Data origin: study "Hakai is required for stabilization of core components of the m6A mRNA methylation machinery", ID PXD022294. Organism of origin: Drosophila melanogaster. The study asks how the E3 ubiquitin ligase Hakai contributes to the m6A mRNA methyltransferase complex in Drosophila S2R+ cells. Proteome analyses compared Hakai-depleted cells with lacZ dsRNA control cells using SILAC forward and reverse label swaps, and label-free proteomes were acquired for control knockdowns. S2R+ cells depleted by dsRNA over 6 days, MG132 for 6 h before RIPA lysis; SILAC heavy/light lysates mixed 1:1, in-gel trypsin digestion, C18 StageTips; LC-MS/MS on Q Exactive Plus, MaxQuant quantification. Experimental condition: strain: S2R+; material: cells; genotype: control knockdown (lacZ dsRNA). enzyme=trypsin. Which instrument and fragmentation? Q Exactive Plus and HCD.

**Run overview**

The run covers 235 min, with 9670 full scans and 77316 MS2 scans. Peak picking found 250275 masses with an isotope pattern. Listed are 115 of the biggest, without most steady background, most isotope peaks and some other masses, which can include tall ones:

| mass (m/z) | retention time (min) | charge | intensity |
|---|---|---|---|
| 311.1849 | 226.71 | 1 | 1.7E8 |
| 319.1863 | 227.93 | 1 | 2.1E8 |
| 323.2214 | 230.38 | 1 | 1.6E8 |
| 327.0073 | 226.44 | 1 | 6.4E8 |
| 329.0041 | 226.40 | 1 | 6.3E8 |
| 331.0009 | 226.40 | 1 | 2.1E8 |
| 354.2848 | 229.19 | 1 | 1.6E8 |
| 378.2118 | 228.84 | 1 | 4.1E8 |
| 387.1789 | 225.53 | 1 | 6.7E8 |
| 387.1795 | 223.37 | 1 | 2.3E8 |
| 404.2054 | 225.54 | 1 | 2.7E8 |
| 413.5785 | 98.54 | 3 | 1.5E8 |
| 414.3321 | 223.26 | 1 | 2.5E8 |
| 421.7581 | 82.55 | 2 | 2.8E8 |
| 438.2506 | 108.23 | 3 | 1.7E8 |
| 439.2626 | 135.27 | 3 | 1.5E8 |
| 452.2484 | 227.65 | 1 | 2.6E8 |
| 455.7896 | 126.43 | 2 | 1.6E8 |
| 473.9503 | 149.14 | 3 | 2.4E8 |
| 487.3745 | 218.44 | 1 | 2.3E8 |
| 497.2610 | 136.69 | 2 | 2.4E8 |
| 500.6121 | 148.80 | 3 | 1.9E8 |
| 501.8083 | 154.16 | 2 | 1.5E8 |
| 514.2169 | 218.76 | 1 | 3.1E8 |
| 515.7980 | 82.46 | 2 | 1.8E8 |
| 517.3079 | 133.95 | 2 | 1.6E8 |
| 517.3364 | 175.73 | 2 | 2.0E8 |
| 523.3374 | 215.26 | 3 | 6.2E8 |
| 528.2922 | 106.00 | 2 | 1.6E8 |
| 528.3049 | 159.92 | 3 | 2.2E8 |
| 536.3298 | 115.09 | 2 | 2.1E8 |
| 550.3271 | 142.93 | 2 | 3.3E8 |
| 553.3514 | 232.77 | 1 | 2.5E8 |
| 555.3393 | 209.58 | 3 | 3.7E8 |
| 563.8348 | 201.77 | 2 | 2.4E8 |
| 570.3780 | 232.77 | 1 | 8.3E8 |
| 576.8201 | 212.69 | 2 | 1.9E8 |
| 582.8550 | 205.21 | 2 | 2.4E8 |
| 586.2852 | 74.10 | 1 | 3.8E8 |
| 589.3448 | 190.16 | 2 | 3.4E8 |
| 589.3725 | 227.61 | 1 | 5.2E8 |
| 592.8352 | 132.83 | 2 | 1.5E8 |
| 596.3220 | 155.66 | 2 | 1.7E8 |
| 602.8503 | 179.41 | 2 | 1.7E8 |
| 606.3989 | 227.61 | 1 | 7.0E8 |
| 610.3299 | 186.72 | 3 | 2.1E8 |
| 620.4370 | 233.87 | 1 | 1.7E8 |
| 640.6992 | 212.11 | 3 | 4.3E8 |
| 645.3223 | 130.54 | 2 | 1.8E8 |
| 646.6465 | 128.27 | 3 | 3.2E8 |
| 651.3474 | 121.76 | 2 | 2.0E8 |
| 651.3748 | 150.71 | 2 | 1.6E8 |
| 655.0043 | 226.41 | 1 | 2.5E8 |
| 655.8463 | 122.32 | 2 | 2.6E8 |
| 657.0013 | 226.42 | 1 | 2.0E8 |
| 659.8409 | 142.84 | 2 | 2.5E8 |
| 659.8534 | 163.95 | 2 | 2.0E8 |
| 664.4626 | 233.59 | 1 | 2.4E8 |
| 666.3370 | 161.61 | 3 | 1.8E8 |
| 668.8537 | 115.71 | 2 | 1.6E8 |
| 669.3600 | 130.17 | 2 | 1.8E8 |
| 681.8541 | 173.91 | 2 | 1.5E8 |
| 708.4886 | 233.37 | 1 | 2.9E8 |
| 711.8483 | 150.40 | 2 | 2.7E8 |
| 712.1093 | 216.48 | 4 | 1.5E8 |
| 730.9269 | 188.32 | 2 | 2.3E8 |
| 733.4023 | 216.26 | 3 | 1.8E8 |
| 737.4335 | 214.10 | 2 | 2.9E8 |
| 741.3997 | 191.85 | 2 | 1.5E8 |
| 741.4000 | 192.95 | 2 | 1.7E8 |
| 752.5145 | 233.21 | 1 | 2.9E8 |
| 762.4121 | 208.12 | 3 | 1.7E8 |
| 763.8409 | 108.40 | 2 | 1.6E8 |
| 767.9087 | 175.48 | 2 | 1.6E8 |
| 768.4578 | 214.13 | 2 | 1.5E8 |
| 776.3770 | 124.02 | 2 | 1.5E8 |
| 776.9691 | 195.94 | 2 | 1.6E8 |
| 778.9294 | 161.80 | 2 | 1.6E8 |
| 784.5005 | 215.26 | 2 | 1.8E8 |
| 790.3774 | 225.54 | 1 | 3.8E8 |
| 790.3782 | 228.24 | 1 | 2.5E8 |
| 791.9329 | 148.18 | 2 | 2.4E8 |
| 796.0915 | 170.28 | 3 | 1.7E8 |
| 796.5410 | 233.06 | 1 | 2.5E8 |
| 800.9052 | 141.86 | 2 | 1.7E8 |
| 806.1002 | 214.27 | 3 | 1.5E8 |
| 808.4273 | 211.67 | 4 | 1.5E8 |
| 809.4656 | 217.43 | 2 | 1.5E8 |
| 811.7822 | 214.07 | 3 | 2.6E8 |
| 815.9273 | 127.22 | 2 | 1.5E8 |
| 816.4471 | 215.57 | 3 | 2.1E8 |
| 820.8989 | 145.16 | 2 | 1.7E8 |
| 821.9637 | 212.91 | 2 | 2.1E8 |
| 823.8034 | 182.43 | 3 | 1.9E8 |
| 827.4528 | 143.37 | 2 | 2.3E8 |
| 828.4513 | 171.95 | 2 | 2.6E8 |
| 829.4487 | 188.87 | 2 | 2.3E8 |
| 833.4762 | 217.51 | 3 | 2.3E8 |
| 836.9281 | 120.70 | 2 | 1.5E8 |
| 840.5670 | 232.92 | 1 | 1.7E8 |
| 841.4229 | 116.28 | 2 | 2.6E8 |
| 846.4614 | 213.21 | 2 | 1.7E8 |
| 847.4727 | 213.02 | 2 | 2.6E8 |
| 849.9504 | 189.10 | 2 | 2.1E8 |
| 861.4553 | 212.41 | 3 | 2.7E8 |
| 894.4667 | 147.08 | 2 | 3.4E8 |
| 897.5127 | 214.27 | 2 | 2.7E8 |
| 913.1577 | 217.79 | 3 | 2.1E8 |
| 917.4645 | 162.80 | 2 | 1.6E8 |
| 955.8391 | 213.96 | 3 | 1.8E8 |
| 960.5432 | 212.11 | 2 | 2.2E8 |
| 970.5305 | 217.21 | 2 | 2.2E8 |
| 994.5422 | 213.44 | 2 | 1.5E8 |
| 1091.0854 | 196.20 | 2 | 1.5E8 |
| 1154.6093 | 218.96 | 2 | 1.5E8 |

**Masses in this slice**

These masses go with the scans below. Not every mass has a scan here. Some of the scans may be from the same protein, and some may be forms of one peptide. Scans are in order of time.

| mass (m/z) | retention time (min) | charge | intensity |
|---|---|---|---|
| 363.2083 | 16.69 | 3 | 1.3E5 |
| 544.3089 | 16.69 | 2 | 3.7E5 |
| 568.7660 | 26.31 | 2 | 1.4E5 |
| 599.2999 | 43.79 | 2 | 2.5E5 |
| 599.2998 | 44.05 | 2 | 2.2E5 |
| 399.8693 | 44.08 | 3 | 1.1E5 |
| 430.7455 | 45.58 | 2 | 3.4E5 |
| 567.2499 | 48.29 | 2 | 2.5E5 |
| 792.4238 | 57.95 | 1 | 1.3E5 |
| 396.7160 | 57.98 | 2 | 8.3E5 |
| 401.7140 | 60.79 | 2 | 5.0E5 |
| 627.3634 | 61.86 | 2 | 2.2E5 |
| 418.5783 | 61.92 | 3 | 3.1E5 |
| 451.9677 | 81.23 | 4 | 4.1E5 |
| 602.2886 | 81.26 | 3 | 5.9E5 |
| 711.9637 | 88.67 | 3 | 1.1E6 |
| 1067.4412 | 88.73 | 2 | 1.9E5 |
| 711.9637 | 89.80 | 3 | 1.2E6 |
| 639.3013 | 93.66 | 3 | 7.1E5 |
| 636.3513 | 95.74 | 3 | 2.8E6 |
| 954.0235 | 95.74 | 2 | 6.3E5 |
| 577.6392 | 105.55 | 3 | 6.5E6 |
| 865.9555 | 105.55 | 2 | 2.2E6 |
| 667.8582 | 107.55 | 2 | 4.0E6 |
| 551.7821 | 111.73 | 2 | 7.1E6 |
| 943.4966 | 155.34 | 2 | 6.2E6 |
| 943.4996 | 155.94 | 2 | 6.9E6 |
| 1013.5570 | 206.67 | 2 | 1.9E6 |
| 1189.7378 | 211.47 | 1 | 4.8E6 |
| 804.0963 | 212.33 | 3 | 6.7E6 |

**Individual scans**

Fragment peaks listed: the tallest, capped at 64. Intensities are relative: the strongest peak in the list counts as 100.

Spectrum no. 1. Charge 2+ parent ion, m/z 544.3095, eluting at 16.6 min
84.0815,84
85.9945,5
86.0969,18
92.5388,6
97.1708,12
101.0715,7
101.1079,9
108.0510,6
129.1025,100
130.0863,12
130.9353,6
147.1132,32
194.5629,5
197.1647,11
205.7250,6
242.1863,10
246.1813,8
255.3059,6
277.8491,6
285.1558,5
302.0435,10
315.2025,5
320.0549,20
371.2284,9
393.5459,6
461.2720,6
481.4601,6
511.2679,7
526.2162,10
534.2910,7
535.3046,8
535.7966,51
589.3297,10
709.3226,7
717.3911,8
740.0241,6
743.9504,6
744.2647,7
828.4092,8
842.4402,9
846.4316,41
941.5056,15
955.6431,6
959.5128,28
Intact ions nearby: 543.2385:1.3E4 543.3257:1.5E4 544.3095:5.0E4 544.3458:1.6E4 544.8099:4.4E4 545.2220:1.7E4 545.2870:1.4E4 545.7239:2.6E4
Interpretation: KLEQQTGGVK [firm]
Source protein: Dolichyl-diphosphooligosaccharide--protein glycosyltransferase subunit STT3A (CG1518-RA, B3DN57)
What each peak is: imm. K-NH3 at 84.0815 | imm. L/I at 86.0969 | imm. Q at 101.0715 | a1 at 101.1079 | y1-H2O at 129.1025 | y1-NH3 at 130.0863 | y1 at 147.1132 | b2 at 242.1863 | y2 at 246.1813 | b3 at 371.2284 | y5 at 461.2720 | precursor-H2O^2+ at 535.3046 | precursor-NH3^2+ at 535.7966 | y6 at 589.3297 | y7 at 717.3911 | b8 at 842.4402 | y8 at 846.4316 | b9 at 941.5056 | y9 at 959.5128

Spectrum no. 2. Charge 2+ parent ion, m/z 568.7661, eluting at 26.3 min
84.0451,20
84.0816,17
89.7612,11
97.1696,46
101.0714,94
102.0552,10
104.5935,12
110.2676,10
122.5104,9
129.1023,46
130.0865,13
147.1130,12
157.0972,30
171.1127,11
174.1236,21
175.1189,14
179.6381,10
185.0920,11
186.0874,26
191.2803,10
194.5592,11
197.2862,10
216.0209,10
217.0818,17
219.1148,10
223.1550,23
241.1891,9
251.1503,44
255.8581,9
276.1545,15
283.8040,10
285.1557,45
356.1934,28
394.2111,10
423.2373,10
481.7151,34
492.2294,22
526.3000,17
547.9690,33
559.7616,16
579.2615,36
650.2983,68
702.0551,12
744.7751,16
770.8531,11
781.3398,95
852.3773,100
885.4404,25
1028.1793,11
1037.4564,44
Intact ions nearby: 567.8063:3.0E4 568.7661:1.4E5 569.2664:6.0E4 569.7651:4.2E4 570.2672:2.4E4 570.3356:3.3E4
Interpretation: VGQAMASSEEK [firm]
Source protein: Dolichyl-diphosphooligosaccharide--protein glycosyltransferase subunit STT3A (CG1518-RA, B3DN57)
What each peak is: imm. E-H2O at 84.0451 | imm. K-NH3 at 84.0816 | imm. Q at 101.0714 | imm. E at 102.0552 | a2 at 129.1023 | y1-NH3 at 130.0865 | y1 at 147.1130 | b2 at 157.0972 | internal GQ at 186.0874 | internal SE at 217.0818 | y2 at 276.1545 | b3 at 285.1557 | b4 at 356.1934 | y9-H2O^2+ at 481.7151 | y4 at 492.2294 | precursor-H2O^2+ at 559.7616 | y5 at 579.2615 | y6 at 650.2983 | y7 at 781.3398 | y8 at 852.3773 | y10 at 1037.4564

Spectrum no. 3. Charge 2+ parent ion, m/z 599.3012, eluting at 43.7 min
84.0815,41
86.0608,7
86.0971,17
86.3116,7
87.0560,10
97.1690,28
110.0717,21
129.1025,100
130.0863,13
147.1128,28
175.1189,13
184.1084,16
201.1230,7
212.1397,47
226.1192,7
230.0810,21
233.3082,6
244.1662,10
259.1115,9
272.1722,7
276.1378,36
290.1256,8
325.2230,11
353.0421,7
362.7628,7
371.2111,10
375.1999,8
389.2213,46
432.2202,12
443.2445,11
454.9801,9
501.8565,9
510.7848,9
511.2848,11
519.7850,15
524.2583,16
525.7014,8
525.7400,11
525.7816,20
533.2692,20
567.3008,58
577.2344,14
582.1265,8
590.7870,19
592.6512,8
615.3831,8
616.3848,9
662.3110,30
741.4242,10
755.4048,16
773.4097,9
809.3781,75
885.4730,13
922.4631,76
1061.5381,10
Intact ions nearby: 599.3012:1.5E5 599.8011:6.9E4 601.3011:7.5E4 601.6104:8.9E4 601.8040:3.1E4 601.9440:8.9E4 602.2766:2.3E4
Interpretation: M[+15.9949]KLFETGNNK [firm]
Source protein: Anillin (scra, Q9V4P1)
What each peak is: imm. K-NH3 at 84.0815 | imm. L/I at 86.0971 | imm. N at 87.0560 | y1-H2O at 129.1025 | y1-NH3 at 130.0863 | y1 at 147.1128 | b2-CH4SO at 212.1397 | b2-NH3 at 259.1115 | b2 at 276.1378 | b3-CH4SO at 325.2230 | b3-H2O at 371.2111 | y3 at 375.1999 | b3 at 389.2213 | y4 at 432.2202 | y9^2+ at 525.7816 | y5 at 533.2692 | precursor-CH4SO^2+ at 567.3008 | precursor-NH3^2+ at 590.7870 | y6 at 662.3110 | y7 at 809.3781 | y8 at 922.4631

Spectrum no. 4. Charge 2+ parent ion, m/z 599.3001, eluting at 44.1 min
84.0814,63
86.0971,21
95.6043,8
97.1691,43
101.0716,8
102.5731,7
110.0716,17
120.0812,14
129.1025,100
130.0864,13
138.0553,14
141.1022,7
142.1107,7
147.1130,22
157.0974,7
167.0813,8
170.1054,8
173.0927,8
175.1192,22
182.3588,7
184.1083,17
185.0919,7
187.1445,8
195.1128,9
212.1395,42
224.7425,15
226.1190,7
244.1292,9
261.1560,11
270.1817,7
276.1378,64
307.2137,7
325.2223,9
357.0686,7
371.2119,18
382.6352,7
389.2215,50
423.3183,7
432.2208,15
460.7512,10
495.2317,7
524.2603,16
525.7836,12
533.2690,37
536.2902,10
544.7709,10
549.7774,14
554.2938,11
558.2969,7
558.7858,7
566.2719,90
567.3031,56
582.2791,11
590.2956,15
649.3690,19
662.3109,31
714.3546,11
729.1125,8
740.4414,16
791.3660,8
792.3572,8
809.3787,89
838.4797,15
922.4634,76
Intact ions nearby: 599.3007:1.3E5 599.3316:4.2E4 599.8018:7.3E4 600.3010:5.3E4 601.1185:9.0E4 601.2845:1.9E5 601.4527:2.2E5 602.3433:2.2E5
Same precursor as scan 3 and at about the same time. The peaks in common include scan 3's b3, y1, y4, y5, y6, y7, y8 and y9^2+.
Interpretation: M[+15.9949]KLFETGNNK [firm]
Source protein: Anillin (scra, Q9V4P1)
What each peak is: imm. K-NH3 at 84.0814 | imm. L/I at 86.0971 | imm. F at 120.0812 | y1-H2O at 129.1025 | y1-NH3 at 130.0864 | y1 at 147.1130 | b2-CH4SO at 212.1395 | y2-NH3 at 244.1292 | y2 at 261.1560 | b2 at 276.1378 | b3-CH4SO at 325.2223 | b3-H2O at 371.2119 | b3 at 389.2215 | y4 at 432.2208 | y9^2+ at 525.7836 | y5 at 533.2690 | b4 at 536.2902 | precursor-CH4SO^2+ at 567.3031 | precursor-H2O^2+ at 590.2956 | y6 at 662.3109 | y7-H2O at 791.3660 | y7-NH3 at 792.3572 | y7 at 809.3787 | y8 at 922.4634

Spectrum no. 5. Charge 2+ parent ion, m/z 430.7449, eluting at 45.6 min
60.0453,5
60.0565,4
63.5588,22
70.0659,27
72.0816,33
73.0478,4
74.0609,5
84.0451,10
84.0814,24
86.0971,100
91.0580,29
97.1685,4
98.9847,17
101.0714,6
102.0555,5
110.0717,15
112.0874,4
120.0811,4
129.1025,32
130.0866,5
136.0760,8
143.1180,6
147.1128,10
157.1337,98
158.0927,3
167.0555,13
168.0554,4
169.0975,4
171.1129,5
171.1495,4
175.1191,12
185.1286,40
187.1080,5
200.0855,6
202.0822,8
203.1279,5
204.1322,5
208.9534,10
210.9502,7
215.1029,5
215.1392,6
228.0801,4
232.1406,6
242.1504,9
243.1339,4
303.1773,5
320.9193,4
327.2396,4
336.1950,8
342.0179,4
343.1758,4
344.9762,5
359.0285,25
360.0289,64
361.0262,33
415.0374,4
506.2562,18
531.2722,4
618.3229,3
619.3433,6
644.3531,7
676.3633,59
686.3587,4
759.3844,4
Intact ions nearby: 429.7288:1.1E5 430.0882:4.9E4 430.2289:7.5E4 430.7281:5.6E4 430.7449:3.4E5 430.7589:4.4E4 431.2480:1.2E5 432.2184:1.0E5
Interpretation: ALGISNASK [firm]
Source protein: Anillin (scra, Q9V4P1)
What each peak is: imm. S at 60.0453 | imm. K-NH3 at 84.0814 | imm. L/I at 86.0971 | y1-H2O at 129.1025 | y1-NH3 at 130.0866 | y1 at 147.1128 | a2 at 157.1337 | b2 at 185.1286 | b3 at 242.1504 | y5 at 506.2562 | y6 at 619.3433 | y7 at 676.3633

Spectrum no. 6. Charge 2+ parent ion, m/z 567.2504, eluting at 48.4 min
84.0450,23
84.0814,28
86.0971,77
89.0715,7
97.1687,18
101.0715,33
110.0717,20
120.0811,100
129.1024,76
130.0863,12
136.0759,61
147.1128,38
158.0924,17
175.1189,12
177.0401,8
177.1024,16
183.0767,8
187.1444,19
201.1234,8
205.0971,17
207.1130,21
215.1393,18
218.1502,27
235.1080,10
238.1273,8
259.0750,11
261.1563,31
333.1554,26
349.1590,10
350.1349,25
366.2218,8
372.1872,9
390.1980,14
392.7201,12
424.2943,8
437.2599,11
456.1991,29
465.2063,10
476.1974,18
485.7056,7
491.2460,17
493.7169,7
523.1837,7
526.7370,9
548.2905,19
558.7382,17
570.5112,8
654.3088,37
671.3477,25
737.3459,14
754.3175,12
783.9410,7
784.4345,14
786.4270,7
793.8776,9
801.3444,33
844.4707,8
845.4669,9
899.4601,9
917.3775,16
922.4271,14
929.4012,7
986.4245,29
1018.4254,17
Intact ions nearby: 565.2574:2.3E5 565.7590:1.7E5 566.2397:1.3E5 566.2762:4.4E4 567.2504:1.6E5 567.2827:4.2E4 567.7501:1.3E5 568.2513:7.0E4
Interpretation: FGQM[+15.9949]YTEGGK [firm]
Source protein: Dolichyl-diphosphooligosaccharide--protein glycosyltransferase subunit STT3A (CG1518-RA, B3DN57)
What each peak is: imm. E-H2O at 84.0450 | imm. K-NH3 at 84.0814 | imm. Q at 101.0715 | imm. F at 120.0811 | y1-H2O at 129.1024 | y1-NH3 at 130.0863 | imm. Y at 136.0759 | y1 at 147.1128 | a2 at 177.1024 | b2 at 205.0971 | y3 at 261.1563 | b3 at 333.1554 | y4-H2O at 372.1872 | y4 at 390.1980 | y8-H2O^2+ at 456.1991 | y8^2+ at 465.2063 | y5 at 491.2460 | y9^2+ at 493.7169 | precursor-NH3^2+ at 558.7382 | y6 at 654.3088 | y7-CH4SO at 737.3459 | y7 at 801.3444 | y9-CH4SO at 922.4271 | y8 at 929.4012 | y9 at 986.4245

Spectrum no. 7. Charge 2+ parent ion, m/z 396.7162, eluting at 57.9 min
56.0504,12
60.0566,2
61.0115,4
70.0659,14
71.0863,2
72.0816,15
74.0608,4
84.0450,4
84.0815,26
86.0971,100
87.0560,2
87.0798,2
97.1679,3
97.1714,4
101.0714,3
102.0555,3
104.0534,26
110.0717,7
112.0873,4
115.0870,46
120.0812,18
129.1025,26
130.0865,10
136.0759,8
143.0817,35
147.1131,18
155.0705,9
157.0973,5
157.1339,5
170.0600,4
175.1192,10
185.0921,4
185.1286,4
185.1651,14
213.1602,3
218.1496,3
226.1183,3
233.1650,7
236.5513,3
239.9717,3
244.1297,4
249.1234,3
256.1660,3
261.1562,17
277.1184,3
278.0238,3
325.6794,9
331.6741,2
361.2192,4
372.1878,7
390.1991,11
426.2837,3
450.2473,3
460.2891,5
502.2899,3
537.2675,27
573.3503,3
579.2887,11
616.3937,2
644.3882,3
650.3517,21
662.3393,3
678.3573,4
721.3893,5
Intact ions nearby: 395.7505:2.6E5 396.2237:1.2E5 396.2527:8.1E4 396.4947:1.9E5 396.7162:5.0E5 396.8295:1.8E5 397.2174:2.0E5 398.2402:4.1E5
Interpretation: AALFENK [firm]
Source protein: Anillin (scra, Q9V4P1)
What each peak is: imm. E-H2O at 84.0450 | imm. K-NH3 at 84.0815 | imm. L/I at 86.0971 | imm. N at 87.0560 | imm. E at 102.0555 | a2 at 115.0870 | imm. F at 120.0812 | y1-H2O at 129.1025 | y1-NH3 at 130.0865 | b2 at 143.0817 | y1 at 147.1131 | internal AL-CO at 157.1339 | internal AL at 185.1286 | y2-NH3 at 244.1297 | internal FE-CO at 249.1234 | b3 at 256.1660 | y2 at 261.1562 | internal FE at 277.1184 | y5^2+ at 325.6794 | y3-H2O at 372.1878 | y3 at 390.1991 | y4 at 537.2675 | y5 at 650.3517 | y6 at 721.3893

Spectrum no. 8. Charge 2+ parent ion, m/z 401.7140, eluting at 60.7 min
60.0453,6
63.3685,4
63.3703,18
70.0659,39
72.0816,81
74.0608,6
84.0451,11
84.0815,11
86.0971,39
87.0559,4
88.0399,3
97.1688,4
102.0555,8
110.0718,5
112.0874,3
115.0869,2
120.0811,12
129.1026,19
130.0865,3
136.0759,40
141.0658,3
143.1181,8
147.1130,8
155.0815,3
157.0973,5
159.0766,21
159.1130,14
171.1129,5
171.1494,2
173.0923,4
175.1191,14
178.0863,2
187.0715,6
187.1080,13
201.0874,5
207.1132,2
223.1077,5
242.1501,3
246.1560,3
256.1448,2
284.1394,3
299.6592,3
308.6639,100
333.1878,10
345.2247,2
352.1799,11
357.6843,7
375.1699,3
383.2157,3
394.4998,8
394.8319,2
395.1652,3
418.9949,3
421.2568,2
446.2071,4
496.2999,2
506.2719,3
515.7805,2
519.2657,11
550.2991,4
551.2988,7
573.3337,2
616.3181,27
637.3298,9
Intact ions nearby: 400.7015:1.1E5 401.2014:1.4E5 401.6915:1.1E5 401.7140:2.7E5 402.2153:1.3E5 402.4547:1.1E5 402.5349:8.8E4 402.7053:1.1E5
Interpretation: VSPWTGR [good]
Source protein: Dolichyl-diphosphooligosaccharide--protein glycosyltransferase subunit STT3A (CG1518-RA, B3DN57)
What each peak is: imm. S at 60.0453 | imm. P at 70.0659 | imm. V at 72.0816 | imm. T at 74.0608 | imm. R-NH3 at 112.0874 | internal TG-H2O at 141.0658 | internal TG at 159.0766 | a2 at 159.1130 | y1 at 175.1191 | b2 at 187.1080 | internal PW-CO at 256.1448 | internal PW at 284.1394 | y5-H2O^2+ at 299.6592 | y5^2+ at 308.6639 | y3 at 333.1878 | y6^2+ at 352.1799 | y4 at 519.2657 | y5 at 616.3181

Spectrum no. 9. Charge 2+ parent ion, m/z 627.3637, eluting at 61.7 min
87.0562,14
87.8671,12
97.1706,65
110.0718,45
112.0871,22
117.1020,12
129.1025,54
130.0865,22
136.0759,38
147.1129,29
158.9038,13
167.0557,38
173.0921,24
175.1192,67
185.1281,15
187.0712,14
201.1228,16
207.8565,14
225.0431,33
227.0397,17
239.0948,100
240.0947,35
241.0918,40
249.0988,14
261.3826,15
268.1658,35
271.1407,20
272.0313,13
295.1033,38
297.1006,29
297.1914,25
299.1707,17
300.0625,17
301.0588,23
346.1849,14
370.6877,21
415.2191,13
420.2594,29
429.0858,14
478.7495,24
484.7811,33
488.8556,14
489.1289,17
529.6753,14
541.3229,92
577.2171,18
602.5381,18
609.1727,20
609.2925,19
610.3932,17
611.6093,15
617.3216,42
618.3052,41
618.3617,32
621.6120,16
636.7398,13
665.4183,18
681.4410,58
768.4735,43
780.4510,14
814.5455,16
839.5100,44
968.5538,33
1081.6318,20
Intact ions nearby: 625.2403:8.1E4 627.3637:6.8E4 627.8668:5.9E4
Interpretation: ATLEASPAKPLR [firm]
Source protein: Anillin (scra, Q9V4P1)
What each peak is: imm. R-NH3 at 112.0871 | b2 at 173.0921 | y1 at 175.1192 | b3-H2O at 268.1658 | internal PAK at 297.1914 | b4 at 415.2191 | y8^2+ at 420.2594 | y9^2+ at 484.7811 | y10^2+ at 541.3229 | precursor-H2O^2+ at 618.3617 | y6 at 681.4410 | y7 at 768.4735 | y8 at 839.5100 | y9 at 968.5538 | y10 at 1081.6318

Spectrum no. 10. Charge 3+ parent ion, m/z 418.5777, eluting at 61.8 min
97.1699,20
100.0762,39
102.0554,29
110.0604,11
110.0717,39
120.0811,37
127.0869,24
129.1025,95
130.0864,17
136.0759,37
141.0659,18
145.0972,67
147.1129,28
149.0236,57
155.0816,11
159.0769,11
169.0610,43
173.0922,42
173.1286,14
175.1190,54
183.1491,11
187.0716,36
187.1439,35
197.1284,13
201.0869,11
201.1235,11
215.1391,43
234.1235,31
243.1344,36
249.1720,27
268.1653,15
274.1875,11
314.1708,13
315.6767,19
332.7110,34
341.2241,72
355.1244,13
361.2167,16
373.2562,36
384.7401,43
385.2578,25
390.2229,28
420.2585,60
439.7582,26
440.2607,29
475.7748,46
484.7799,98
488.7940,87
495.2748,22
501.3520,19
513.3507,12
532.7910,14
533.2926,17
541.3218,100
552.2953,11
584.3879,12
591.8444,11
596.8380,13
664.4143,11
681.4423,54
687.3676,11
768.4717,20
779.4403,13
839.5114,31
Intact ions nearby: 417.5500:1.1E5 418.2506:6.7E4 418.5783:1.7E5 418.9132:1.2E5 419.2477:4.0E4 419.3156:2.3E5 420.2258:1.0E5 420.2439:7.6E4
Same neutral mass as scan 9, at another charge and at about the same time. The peaks in common include scan 9's b2, y1, y6, y7, y8, y8^2+, y9^2+ and y10^2+.
Interpretation: ATLEASPAKPLR [firm]
Source protein: Anillin (scra, Q9V4P1)
What each peak is: imm. E at 102.0554 | internal AS-H2O at 141.0659 | a2 at 145.0972 | b2-H2O at 155.0816 | internal AS at 159.0769 | b2 at 173.0922 | y1 at 175.1190 | internal TL-CO at 187.1439 | internal TL-H2O at 197.1284 | internal EA at 201.0869 | internal TL at 215.1391 | internal LE at 243.1344 | b3-H2O at 268.1653 | internal LEA at 314.1708 | y6-NH3^2+ at 332.7110 | y6^2+ at 341.2241 | y10^3+ at 361.2167 | y7^2+ at 384.7401 | y3 at 385.2578 | y8^2+ at 420.2585 | y9-H2O^2+ at 475.7748 | y9^2+ at 484.7799 | y4 at 513.3507 | y10^2+ at 541.3218 | y5 at 584.3879 | y11^2+ at 591.8444 | y6-NH3 at 664.4143 | y6 at 681.4423 | y7 at 768.4717 | y8 at 839.5114

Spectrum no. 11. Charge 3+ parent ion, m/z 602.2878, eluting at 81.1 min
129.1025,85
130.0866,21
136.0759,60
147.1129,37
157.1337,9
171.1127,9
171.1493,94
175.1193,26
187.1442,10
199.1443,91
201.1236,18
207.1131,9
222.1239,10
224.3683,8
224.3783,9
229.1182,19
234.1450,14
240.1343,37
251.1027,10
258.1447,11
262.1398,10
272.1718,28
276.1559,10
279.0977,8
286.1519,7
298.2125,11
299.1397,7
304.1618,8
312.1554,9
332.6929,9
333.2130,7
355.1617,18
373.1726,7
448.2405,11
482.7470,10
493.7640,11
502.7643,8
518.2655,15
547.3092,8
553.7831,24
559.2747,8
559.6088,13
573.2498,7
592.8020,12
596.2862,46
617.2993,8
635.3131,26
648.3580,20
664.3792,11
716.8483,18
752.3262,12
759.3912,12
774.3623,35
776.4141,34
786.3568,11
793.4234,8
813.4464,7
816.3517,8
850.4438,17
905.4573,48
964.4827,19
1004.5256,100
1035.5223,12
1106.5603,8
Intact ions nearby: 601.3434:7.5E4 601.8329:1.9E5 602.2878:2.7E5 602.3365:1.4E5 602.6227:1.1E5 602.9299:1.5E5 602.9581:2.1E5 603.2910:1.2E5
Interpretation: EKDYYAANGEFRVDK [firm]
Source protein: Dolichyl-diphosphooligosaccharide--protein glycosyltransferase subunit STT3A (CG1518-RA, B3DN57)
What each peak is: y1-H2O at 129.1025 | y1-NH3 at 130.0866 | imm. Y at 136.0759 | y1 at 147.1129 | b2-H2O at 240.1343 | b2 at 258.1447 | y2 at 262.1398 | y5^2+ at 332.6929 | b3-H2O at 355.1617 | b3 at 373.1726 | y8^2+ at 482.7470 | y9^2+ at 518.2655 | y10^2+ at 553.7831 | y14^3+ at 559.2747 | y14^3+ M+1 at 559.6088 | precursor-H2O^3+ at 596.2862 | y11^2+ at 635.3131 | y5 at 664.3792 | y12^2+ at 716.8483 | b6-H2O at 752.3262 | y13^2+ at 774.3623 | y6 at 793.4234 | y7 at 850.4438 | y8 at 964.4827 | y9 at 1035.5223 | y10 at 1106.5603

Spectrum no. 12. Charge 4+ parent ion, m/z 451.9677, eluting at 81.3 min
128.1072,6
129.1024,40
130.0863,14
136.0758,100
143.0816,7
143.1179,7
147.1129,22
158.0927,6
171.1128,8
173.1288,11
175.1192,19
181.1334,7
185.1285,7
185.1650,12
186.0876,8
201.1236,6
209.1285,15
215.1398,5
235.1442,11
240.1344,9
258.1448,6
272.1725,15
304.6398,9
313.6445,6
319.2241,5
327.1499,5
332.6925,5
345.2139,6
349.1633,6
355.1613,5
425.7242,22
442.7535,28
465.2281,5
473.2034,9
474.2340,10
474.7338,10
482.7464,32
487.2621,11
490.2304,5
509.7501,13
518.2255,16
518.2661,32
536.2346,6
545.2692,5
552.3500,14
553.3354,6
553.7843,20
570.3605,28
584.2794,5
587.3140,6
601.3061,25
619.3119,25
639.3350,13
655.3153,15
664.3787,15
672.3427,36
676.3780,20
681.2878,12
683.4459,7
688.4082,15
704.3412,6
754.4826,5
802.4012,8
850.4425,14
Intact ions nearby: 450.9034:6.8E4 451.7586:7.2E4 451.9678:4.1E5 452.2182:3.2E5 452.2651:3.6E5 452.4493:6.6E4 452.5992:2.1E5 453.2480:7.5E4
The same neutral mass as scan 11, at another charge and at about the same time. The peaks in common include scan 11's b2, y1, y5, y5^2+, y7, y8^2+, y9^2+ and y10^2+.
Interpretation: EKDYYAANGEFRVDK [firm]
Source protein: Dolichyl-diphosphooligosaccharide--protein glycosyltransferase subunit STT3A (CG1518-RA, B3DN57)
What each peak is: y1-H2O at 129.1024 | y1-NH3 at 130.0863 | imm. Y at 136.0758 | internal AA at 143.0816 | y1 at 147.1129 | internal AN-CO at 158.0927 | internal AN at 186.0876 | b2-H2O at 240.1344 | b2 at 258.1448 | y5^2+ at 332.6925 | b3-H2O at 355.1613 | y7^2+ at 425.7242 | y8-NH3^2+ at 474.2340 | y8-NH3^2+ M+1 at 474.7338 | y8^2+ at 482.7464 | y9-NH3^2+ at 509.7501 | b4-H2O at 518.2255 | y9^2+ at 518.2661 | b4 at 536.2346 | y10-NH3^2+ at 545.2692 | y10^2+ at 553.7843 | y5 at 664.3787 | b5-H2O at 681.2878 | y7 at 850.4425

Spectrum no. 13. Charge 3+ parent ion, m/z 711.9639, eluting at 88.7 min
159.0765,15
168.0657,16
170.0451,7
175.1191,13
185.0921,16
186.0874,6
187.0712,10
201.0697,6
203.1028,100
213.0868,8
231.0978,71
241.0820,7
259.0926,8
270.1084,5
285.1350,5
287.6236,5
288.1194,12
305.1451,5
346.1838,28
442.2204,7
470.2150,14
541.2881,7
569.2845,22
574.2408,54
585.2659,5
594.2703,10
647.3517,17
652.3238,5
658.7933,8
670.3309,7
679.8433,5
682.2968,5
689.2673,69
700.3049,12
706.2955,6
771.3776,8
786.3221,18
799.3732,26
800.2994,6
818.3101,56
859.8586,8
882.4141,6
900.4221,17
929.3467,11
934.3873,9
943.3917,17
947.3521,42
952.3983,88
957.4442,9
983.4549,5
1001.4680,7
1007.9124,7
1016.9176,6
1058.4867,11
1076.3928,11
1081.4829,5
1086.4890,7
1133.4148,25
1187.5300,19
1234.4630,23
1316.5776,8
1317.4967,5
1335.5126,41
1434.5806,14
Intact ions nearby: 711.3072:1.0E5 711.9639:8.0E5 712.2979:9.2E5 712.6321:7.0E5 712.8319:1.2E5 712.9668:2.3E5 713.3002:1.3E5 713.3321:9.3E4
Interpretation: TEGQFHVTTGEEEDC[+125.0477]GNR [firm]
Source protein: Anillin (scra, Q9V4P1)
What each peak is: internal TG at 159.0765 | y1 at 175.1191 | internal GQ at 186.0874 | internal EG at 187.0712 | a2 at 203.1028 | b2-H2O at 213.0868 | b2 at 231.0978 | internal EE-H2O at 241.0820 | internal EE at 259.0926 | b3-H2O at 270.1084 | internal FH at 285.1350 | y4^2+ at 287.6236 | b3 at 288.1194 | y3 at 346.1838 | internal GQFH at 470.2150 | y4 at 574.2408 | b11-H2O^2+ at 585.2659 | b11^2+ at 594.2703 | b12^2+ at 658.7933 | b6-H2O at 682.2968 | y5 at 689.2673 | b6 at 700.3049 | precursor-NH3^3+ at 706.2955 | a7 at 771.3776 | y13^2+ at 786.3221 | b7 at 799.3732 | y6-H2O at 800.2994 | y6 at 818.3101 | y14^2+ at 859.8586 | b8-H2O at 882.4141 | b8 at 900.4221 | y7-H2O at 929.3467 | y16-H2O^2+ at 943.3917 | y7 at 947.3521 | y16^2+ at 952.3983 | b9-H2O at 983.4549 | b9 at 1001.4680 | y17-H2O^2+ at 1007.9124 | y17^2+ at 1016.9176 | b10 at 1058.4867 | y8 at 1076.3928 | y9 at 1133.4148 | b11 at 1187.5300 | y10 at 1234.4630 | b12 at 1316.5776 | y11-H2O at 1317.4967 | y11 at 1335.5126 | y12 at 1434.5806

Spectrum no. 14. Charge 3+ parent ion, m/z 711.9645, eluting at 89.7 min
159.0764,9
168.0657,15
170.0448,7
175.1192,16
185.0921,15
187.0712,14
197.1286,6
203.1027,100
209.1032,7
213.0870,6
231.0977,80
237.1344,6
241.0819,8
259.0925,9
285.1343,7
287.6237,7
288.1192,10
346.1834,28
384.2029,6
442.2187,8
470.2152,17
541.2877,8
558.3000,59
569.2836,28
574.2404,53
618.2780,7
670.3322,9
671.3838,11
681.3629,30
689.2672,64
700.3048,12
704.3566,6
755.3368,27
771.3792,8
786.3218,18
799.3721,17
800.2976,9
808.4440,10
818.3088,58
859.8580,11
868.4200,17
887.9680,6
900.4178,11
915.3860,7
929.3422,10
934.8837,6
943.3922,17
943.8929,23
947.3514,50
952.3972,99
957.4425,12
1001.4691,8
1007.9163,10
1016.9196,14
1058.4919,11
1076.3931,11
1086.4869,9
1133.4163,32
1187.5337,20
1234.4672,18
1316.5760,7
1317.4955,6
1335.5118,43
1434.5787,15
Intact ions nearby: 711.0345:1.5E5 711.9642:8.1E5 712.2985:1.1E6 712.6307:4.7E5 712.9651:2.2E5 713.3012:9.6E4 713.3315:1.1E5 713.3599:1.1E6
Same precursor as scan 13. Recurring here: scan 13's y9, y10, y11, y12, y13^2+, y14^2+, y16^2+ and y17^2+.
Interpretation: TEGQFHVTTGEEEDC[+125.0477]GNR [firm]
Source protein: Anillin (scra, Q9V4P1)
What each peak is: internal TG at 159.0764 | y1 at 175.1192 | internal EG at 187.0712 | a2 at 203.1027 | b2-H2O at 213.0870 | b2 at 231.0977 | internal HV at 237.1344 | internal EE-H2O at 241.0819 | internal EE at 259.0925 | internal FH at 285.1343 | y4^2+ at 287.6237 | b3 at 288.1192 | y3 at 346.1834 | internal FHV at 384.2029 | internal GQFH at 470.2152 | y4 at 574.2404 | y5 at 689.2672 | b6 at 700.3048 | a7 at 771.3792 | y13^2+ at 786.3218 | b7 at 799.3721 | y6-H2O at 800.2976 | y6 at 818.3088 | y14^2+ at 859.8580 | b8 at 900.4178 | y7-H2O at 929.3422 | y16-H2O^2+ at 943.3922 | y16-NH3^2+ at 943.8929 | y7 at 947.3514 | y16^2+ at 952.3972 | b9 at 1001.4691 | y17-H2O^2+ at 1007.9163 | y17^2+ at 1016.9196 | b10 at 1058.4919 | y8 at 1076.3931 | y9 at 1133.4163 | b11 at 1187.5337 | y10 at 1234.4672 | b12 at 1316.5760 | y11-H2O at 1317.4955 | y11 at 1335.5118 | y12 at 1434.5787

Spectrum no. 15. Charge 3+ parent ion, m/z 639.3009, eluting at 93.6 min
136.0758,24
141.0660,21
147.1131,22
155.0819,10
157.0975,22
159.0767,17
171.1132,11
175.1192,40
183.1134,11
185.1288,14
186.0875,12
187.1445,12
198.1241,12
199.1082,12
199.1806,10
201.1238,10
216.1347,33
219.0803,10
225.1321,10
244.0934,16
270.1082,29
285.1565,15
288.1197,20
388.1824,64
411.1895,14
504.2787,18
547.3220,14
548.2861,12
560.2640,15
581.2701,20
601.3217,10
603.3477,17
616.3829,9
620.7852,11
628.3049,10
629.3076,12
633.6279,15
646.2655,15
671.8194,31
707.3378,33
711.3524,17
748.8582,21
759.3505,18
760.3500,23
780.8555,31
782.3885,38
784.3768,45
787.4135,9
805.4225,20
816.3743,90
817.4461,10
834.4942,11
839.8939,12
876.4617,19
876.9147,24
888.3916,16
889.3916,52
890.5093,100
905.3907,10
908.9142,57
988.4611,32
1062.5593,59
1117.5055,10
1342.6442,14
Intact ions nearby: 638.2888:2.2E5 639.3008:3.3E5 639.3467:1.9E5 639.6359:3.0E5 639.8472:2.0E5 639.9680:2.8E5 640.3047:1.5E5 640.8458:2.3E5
Interpretation: VGQAM[+15.9949]ASSEEKAYEIMR [firm]
Source protein: Dolichyl-diphosphooligosaccharide--protein glycosyltransferase subunit STT3A (CG1518-RA, B3DN57)
What each peak is: imm. Y at 136.0758 | b2 at 157.0975 | y1 at 175.1192 | b3 at 285.1565 | y4 at 548.2861 | y10^2+ at 628.3049 | precursor-NH3^3+ at 633.6279 | y11^2+ at 671.8194 | y12^2+ at 707.3378 | y5 at 711.3524 | y13-CH4SO^2+ at 748.8582 | y13^2+ at 780.8555 | y6 at 782.3885 | y14-CH4SO^2+ at 784.3768 | y14^2+ at 816.3743 | y16-CH4SO^2+ at 876.9147 | y16^2+ at 908.9142 | y11 at 1342.6442

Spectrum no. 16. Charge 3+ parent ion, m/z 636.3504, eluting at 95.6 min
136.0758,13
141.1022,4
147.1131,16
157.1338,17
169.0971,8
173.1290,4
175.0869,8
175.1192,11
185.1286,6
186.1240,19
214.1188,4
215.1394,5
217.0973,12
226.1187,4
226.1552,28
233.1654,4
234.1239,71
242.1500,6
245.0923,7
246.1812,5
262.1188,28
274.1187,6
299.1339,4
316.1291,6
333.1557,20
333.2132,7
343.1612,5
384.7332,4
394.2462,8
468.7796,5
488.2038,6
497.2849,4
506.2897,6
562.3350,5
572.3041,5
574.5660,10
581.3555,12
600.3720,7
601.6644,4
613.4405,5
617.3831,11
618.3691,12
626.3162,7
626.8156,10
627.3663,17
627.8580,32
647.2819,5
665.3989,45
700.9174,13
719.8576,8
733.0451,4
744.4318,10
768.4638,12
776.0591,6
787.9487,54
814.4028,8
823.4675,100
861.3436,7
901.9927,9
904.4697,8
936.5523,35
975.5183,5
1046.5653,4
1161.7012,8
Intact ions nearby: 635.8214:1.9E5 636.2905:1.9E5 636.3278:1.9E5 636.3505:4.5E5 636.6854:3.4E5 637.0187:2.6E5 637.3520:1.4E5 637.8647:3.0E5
Interpretation: NFASSAPAPKPAPAPAVSVK [firm]
Source protein: Anillin (scra, Q9V4P1)
What each peak is: internal AP-CO at 141.1022 | y1 at 147.1131 | internal AP at 169.0971 | internal PK at 226.1552 | a2 at 234.1239 | b2-NH3 at 245.0923 | y2 at 246.1812 | b2 at 262.1188 | b3-NH3 at 316.1291 | b3 at 333.1557 | y3 at 333.2132 | internal SSAP at 343.1612 | y8^2+ at 384.7332 | internal PAPK at 394.2462 | y10^2+ at 468.7796 | internal PAPKPA at 562.3350 | y12^2+ at 581.3555 | y6 at 600.3720 | y14^2+ at 665.3989 | y15^2+ at 700.9174 | y16^2+ at 744.4318 | y8 at 768.4638 | y17^2+ at 787.9487 | y18^2+ at 823.4675 | y10 at 936.5523 | y12 at 1161.7012

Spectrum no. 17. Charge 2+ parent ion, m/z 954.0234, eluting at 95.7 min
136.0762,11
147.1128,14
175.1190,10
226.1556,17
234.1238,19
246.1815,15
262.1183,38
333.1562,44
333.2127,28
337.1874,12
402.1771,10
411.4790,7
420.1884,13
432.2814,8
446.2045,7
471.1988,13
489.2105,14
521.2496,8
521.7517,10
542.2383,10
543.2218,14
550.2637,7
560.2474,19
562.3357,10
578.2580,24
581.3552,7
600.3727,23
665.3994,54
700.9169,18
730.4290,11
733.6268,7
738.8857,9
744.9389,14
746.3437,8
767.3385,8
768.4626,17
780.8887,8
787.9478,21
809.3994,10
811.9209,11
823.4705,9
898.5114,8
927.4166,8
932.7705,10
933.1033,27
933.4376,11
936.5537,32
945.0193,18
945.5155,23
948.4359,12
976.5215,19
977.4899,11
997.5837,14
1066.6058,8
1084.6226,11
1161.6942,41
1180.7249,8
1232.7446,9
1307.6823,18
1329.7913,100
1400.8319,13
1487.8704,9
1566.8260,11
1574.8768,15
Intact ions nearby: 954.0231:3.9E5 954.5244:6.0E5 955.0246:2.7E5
The same neutral mass as scan 16, at another charge and at about the same time. Recurring here: scan 16's y8, y10, y12, y12^2+, y14^2+, y15^2+, y17^2+ and y18^2+.
Interpretation: NFASSAPAPKPAPAPAVSVK [firm]
Source protein: Anillin (scra, Q9V4P1)
What each peak is: y1 at 147.1128 | internal PK at 226.1556 | a2 at 234.1238 | y2 at 246.1815 | b2 at 262.1183 | b3 at 333.1562 | y3 at 333.2127 | internal APAP at 337.1874 | b4-H2O at 402.1771 | b4 at 420.1884 | y4 at 432.2814 | b5-H2O at 489.2105 | a6 at 550.2637 | b6-H2O at 560.2474 | internal PAPKPA at 562.3357 | b6 at 578.2580 | y12^2+ at 581.3552 | y6 at 600.3727 | y14^2+ at 665.3994 | y15^2+ at 700.9169 | b8 at 746.3437 | y8 at 768.4626 | y17^2+ at 787.9478 | y18^2+ at 823.4705 | y10 at 936.5537 | precursor-H2O^2+ at 945.0193 | precursor-NH3^2+ at 945.5155 | y12 at 1161.6942 | y13 at 1232.7446 | b14 at 1307.6823 | y14 at 1329.7913 | y15 at 1400.8319 | y16 at 1487.8704 | y17 at 1574.8768

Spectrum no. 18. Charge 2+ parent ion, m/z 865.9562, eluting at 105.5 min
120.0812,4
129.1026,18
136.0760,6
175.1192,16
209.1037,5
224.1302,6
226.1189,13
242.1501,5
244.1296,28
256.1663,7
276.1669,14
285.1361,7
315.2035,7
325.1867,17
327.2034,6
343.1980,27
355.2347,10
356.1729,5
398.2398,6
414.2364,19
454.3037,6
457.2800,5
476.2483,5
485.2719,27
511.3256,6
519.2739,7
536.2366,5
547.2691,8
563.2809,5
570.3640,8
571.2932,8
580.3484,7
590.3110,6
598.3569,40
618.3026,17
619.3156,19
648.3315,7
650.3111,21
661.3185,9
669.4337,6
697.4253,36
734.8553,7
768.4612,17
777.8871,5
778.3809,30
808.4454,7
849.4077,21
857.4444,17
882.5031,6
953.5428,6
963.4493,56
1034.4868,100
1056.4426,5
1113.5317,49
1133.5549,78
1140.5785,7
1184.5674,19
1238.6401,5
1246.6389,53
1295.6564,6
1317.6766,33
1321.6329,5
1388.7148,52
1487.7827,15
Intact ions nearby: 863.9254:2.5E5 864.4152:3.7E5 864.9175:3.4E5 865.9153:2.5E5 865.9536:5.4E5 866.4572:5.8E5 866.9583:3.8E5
Interpretation: DKVAALVANAQSSAETR [firm]
Source protein: Anillin (scra, Q9V4P1)
What each peak is: y1 at 175.1192 | b2-H2O at 226.1189 | internal VAA at 242.1501 | b2 at 244.1296 | internal AAL at 256.1663 | y2 at 276.1669 | a3 at 315.2035 | b3-H2O at 325.1867 | b3 at 343.1980 | internal VAAL at 355.2347 | internal LVAN at 398.2398 | b4 at 414.2364 | a5 at 457.2800 | y4 at 476.2483 | b5 at 485.2719 | y5 at 563.2809 | a6 at 570.3640 | b6-H2O at 580.3484 | b6 at 598.3569 | y6 at 650.3111 | a7 at 669.4337 | b7 at 697.4253 | b8 at 768.4612 | y16^2+ at 808.4454 | y8 at 849.4077 | precursor-NH3^2+ at 857.4444 | b9 at 882.5031 | b10 at 953.5428 | y9 at 963.4493 | y10 at 1034.4868 | y11 at 1133.5549 | b13-NH3 at 1238.6401 | y12 at 1246.6389 | y13 at 1317.6766 | y14 at 1388.7148 | y15 at 1487.7827

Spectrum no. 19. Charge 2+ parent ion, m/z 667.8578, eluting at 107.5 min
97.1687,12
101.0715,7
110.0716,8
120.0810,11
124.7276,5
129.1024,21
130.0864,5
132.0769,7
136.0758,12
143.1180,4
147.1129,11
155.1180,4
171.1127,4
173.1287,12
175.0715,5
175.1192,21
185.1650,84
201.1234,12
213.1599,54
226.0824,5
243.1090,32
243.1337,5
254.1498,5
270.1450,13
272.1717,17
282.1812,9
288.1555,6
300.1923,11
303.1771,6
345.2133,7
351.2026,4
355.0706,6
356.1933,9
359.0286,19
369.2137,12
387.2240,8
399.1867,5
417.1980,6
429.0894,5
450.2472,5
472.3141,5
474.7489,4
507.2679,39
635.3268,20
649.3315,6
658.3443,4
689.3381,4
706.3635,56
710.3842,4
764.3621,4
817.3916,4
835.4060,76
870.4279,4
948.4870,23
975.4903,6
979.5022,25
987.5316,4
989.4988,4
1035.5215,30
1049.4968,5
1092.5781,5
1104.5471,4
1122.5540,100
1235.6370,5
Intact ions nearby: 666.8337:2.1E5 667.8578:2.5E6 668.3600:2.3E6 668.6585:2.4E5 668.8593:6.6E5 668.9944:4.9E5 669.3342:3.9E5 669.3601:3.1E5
Interpretation: VLSSLEAQGFQR [firm]
Source protein: Anillin (scra, Q9V4P1)
What each peak is: imm. Q at 101.0715 | imm. F at 120.0810 | internal LS-CO at 173.1287 | internal SS at 175.0715 | y1 at 175.1192 | a2 at 185.1650 | internal LS at 201.1234 | b2 at 213.1599 | internal LE at 243.1337 | internal LSS-H2O at 270.1450 | b3-H2O at 282.1812 | internal LSS at 288.1555 | b3 at 300.1923 | y2 at 303.1771 | b4-H2O at 369.2137 | b4 at 387.2240 | internal SSLE at 417.1980 | y3 at 450.2472 | y8^2+ at 474.7489 | y4 at 507.2679 | y5 at 635.3268 | y6-NH3 at 689.3381 | y6 at 706.3635 | y7-H2O at 817.3916 | y7 at 835.4060 | y8 at 948.4870 | y9 at 1035.5215 | y10-H2O at 1104.5471 | y10 at 1122.5540 | y11 at 1235.6370

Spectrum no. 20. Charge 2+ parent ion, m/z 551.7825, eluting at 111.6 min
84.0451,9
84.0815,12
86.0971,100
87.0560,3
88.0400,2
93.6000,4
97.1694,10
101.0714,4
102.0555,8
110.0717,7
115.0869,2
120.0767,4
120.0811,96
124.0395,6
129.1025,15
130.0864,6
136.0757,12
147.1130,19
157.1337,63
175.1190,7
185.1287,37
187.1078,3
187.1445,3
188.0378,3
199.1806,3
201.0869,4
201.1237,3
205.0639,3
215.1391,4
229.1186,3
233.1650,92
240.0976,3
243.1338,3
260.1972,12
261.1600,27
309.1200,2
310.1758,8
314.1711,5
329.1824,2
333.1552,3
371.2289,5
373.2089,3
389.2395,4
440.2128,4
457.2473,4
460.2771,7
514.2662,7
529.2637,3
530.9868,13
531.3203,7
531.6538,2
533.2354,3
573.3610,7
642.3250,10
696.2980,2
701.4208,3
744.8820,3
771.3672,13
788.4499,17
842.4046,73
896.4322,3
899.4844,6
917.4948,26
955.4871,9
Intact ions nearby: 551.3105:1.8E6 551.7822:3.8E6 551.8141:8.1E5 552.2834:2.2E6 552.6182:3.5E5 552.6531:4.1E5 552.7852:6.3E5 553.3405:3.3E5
Interpretation: FLAEQGFYK [firm]
Source protein: Dolichyl-diphosphooligosaccharide--protein glycosyltransferase subunit STT3A (CG1518-RA, B3DN57)
What each peak is: imm. E-H2O at 84.0451 | imm. K-NH3 at 84.0815 | imm. L/I at 86.0971 | imm. Q at 101.0714 | imm. E at 102.0555 | imm. F at 120.0811 | y1-H2O at 129.1025 | y1-NH3 at 130.0864 | imm. Y at 136.0757 | y1 at 147.1130 | internal LA-CO at 157.1337 | internal LA at 185.1287 | internal AE at 201.0869 | a2 at 233.1650 | b2 at 261.1600 | y2 at 310.1758 | internal LAE at 314.1711 | internal QGF at 333.1552 | y3 at 457.2473 | y4 at 514.2662 | y5 at 642.3250 | y6 at 771.3672 | y7 at 842.4046 | y8 at 955.4871

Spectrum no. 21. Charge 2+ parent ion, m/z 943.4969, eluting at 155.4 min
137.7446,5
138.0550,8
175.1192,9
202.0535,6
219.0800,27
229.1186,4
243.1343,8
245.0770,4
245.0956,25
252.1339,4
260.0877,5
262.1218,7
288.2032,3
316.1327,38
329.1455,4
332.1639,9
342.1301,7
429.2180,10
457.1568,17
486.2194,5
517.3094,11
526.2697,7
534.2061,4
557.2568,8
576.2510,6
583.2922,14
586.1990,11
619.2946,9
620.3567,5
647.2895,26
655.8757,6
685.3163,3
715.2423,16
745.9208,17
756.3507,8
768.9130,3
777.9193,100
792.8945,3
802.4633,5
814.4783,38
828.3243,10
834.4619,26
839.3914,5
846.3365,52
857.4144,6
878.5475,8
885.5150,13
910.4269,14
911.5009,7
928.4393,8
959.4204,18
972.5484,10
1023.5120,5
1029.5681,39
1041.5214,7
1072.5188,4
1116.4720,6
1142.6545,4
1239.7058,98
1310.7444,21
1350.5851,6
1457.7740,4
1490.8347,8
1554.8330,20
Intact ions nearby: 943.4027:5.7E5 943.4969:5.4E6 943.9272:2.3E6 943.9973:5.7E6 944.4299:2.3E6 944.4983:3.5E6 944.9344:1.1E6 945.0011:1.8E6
Interpretation: AM[+15.9949]LPM[+15.9949]APIGSAPSITQIR [firm]
Source protein: Anillin (scra, Q9V4P1)
What each peak is: y1 at 175.1192 | b2 at 219.0800 | internal PM[+15.9949] at 245.0956 | y2 at 288.2032 | internal PM[+15.9949]A at 316.1327 | b3 at 332.1639 | b4 at 429.2180 | y4 at 517.3094 | internal PM[+15.9949]API at 526.2697 | b5 at 576.2510 | b6-CH4SO at 583.2922 | a6 at 619.2946 | y12^2+ at 620.3567 | b6 at 647.2895 | y13^2+ at 655.8757 | y15-CH4SO^2+ at 745.9208 | y15-H2O^2+ at 768.9130 | y15^2+ at 777.9193 | y16-CH4SO^2+ at 802.4633 | y7 at 814.4783 | y16^2+ at 834.4619 | y8 at 885.5150 | precursor-CH4SO^2+ at 911.5009 | y9 at 972.5484 | y10 at 1029.5681 | b11 at 1072.5188 | y11 at 1142.6545 | y12 at 1239.7058 | y13 at 1310.7444 | y14 at 1457.7740 | y15-CH4SO at 1490.8347 | y15 at 1554.8330

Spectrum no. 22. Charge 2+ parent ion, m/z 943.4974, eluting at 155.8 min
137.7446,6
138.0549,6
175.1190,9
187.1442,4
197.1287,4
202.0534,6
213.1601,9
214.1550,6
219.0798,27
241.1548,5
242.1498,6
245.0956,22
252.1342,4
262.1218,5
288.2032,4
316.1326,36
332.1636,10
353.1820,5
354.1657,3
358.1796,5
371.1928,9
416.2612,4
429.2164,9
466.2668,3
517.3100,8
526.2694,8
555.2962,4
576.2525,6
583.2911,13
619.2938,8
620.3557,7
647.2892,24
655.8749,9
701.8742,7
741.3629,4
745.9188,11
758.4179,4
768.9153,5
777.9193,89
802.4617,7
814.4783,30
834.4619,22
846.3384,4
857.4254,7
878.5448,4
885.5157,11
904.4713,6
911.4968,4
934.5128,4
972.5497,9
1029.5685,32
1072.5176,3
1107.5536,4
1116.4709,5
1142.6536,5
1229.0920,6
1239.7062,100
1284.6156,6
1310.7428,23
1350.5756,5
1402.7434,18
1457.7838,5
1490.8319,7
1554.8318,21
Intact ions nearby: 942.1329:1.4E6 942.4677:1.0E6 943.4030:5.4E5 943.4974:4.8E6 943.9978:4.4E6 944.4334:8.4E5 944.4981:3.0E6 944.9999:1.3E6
Same precursor as scan 21 and at about the same time. The peaks in common include that scan's y12, y12^2+, y13, y13^2+, y14, y15, y15^2+ and y16^2+.
Interpretation: AM[+15.9949]LPM[+15.9949]APIGSAPSITQIR [firm]
Source protein: Anillin (scra, Q9V4P1)
What each peak is: y1 at 175.1190 | internal QI-CO at 214.1550 | b2 at 219.0798 | internal QI at 242.1498 | internal PM[+15.9949] at 245.0956 | y2 at 288.2032 | internal PM[+15.9949]A at 316.1326 | b3 at 332.1636 | internal M[+15.9949]LP at 358.1796 | y3 at 416.2612 | b4 at 429.2164 | y4 at 517.3100 | internal PM[+15.9949]API at 526.2694 | b5 at 576.2525 | b6-CH4SO at 583.2911 | a6 at 619.2938 | y12^2+ at 620.3557 | b6 at 647.2892 | y13^2+ at 655.8749 | y15-CH4SO^2+ at 745.9188 | y15-H2O^2+ at 768.9153 | y15^2+ at 777.9193 | y16-CH4SO^2+ at 802.4617 | y7 at 814.4783 | y16^2+ at 834.4619 | b8 at 857.4254 | y8 at 885.5157 | precursor-CH4SO^2+ at 911.4968 | y9 at 972.5497 | y10 at 1029.5685 | b11 at 1072.5176 | y11 at 1142.6536 | y12 at 1239.7062 | y13 at 1310.7428 | y14 at 1457.7838 | y15-CH4SO at 1490.8319 | y15 at 1554.8318

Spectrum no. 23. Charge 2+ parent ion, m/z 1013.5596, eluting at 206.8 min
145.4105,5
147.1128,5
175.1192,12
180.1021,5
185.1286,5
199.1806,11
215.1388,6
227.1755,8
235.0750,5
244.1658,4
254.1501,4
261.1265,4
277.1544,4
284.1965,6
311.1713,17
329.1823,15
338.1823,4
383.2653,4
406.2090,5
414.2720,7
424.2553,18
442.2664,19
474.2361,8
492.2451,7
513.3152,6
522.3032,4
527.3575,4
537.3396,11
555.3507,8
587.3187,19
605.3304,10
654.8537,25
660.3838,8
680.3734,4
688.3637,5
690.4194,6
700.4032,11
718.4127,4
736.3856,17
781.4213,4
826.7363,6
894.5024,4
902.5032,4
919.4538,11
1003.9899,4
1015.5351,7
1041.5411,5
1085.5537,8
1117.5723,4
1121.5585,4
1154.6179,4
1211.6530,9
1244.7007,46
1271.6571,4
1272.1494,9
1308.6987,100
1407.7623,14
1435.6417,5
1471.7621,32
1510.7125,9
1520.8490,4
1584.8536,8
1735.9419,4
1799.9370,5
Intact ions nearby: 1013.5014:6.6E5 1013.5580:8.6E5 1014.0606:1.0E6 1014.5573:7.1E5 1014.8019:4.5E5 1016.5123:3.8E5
Interpretation: IIGGTIYPGLM[+15.9949]LTSAALYR [firm]
Source protein: Dolichyl-diphosphooligosaccharide--protein glycosyltransferase subunit STT3A (CG1518-RA, B3DN57)
What each peak is: y1 at 175.1192 | internal AL at 185.1286 | a2 at 199.1806 | internal TI at 215.1388 | b2 at 227.1755 | internal LM[+15.9949] at 261.1265 | internal IY at 277.1544 | b3 at 284.1965 | internal IGGT at 329.1823 | y2 at 338.1823 | a5 at 414.2720 | b5-H2O at 424.2553 | b5 at 442.2664 | y4 at 522.3032 | a6 at 527.3575 | b6-H2O at 537.3396 | b6 at 555.3507 | y12^2+ at 654.8537 | y6 at 680.3734 | a7 at 690.4194 | b7-H2O at 700.4032 | b7 at 718.4127 | y13^2+ at 736.3856 | y7 at 781.4213 | y8 at 894.5024 | y9 at 1041.5411 | y10 at 1154.6179 | y11 at 1211.6530 | y12-CH4SO at 1244.7007 | y12 at 1308.6987 | y13-CH4SO at 1407.7623 | y13 at 1471.7621 | y14-CH4SO at 1520.8490 | y14 at 1584.8536 | y17-CH4SO at 1735.9419 | y17 at 1799.9370

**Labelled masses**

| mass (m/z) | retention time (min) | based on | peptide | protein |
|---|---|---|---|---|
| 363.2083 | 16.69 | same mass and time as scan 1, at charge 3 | KLEQQTGGVK | Dolichyl-diphosphooligosaccharide--protein glycosyltransferase subunit STT3A (B3DN57) |
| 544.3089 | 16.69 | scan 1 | KLEQQTGGVK | Dolichyl-diphosphooligosaccharide--protein glycosyltransferase subunit STT3A (B3DN57) |
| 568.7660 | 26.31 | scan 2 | VGQAMASSEEK | Dolichyl-diphosphooligosaccharide--protein glycosyltransferase subunit STT3A (B3DN57) |
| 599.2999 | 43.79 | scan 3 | M[+15.9949]KLFETGNNK | scra |
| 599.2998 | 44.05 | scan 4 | M[+15.9949]KLFETGNNK | scra |
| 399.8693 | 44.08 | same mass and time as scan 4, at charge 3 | M[+15.9949]KLFETGNNK | scra |
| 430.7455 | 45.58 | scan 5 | ALGISNASK | scra |
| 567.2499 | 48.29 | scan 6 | FGQM[+15.9949]YTEGGK | Dolichyl-diphosphooligosaccharide--protein glycosyltransferase subunit STT3A (B3DN57) |
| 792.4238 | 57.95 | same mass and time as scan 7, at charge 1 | AALFENK | scra |
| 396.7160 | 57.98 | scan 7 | AALFENK | scra |
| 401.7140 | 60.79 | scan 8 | VSPWTGR | Dolichyl-diphosphooligosaccharide--protein glycosyltransferase subunit STT3A (B3DN57) |
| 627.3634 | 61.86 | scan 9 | ATLEASPAKPLR | scra |
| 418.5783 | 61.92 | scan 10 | ATLEASPAKPLR | scra |
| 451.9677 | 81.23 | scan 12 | EKDYYAANGEFRVDK | Dolichyl-diphosphooligosaccharide--protein glycosyltransferase subunit STT3A (B3DN57) |
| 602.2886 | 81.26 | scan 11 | EKDYYAANGEFRVDK | Dolichyl-diphosphooligosaccharide--protein glycosyltransferase subunit STT3A (B3DN57) |
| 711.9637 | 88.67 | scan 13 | TEGQFHVTTGEEEDC[+125.0477]GNR | scra |
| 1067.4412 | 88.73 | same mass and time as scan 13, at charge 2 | TEGQFHVTTGEEEDC[+125.0477]GNR | scra |
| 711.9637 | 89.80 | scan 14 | TEGQFHVTTGEEEDC[+125.0477]GNR | scra |
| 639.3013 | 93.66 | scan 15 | VGQAM[+15.9949]ASSEEKAYEIMR | Dolichyl-diphosphooligosaccharide--protein glycosyltransferase subunit STT3A (B3DN57) |
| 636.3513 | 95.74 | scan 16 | NFASSAPAPKPAPAPAVSVK | scra |
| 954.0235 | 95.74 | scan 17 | NFASSAPAPKPAPAPAVSVK | scra |
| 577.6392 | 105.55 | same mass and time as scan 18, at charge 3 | DKVAALVANAQSSAETR | scra |
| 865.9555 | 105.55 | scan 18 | DKVAALVANAQSSAETR | scra |
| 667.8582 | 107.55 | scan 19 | VLSSLEAQGFQR | scra |
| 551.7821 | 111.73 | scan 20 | FLAEQGFYK | Dolichyl-diphosphooligosaccharide--protein glycosyltransferase subunit STT3A (B3DN57) |
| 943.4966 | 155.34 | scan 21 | AM[+15.9949]LPM[+15.9949]APIGSAPSITQIR | scra |
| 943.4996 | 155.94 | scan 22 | AM[+15.9949]LPM[+15.9949]APIGSAPSITQIR | scra |
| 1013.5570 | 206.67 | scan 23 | IIGGTIYPGLM[+15.9949]LTSAALYR | Dolichyl-diphosphooligosaccharide--protein glycosyltransferase subunit STT3A (B3DN57) |
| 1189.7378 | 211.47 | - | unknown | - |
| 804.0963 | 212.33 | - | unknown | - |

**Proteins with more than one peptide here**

- Scans 1, 2, 6, 8, 11, 12, 15, 20 and 23: 8 peptides of Dolichyl-diphosphooligosaccharide--protein glycosyltransferase subunit STT3A (CG1518-RA, B3DN57). These scans cover residues 71-79, 95-113, 335-341, 463-472, 574-590, 633-647 and 666-675 of its 721 residues.
- Scans 3, 4, 5, 7, 9, 10, 13, 14, 16, 17, 18, 19, 21 and 22: 9 peptides of Anillin (scra, Q9V4P1). These scans cover residues 18-26, 75-86, 177-194, 272-283, 331-350, 358-364, 388-415 and 451-467 of its 1239 residues.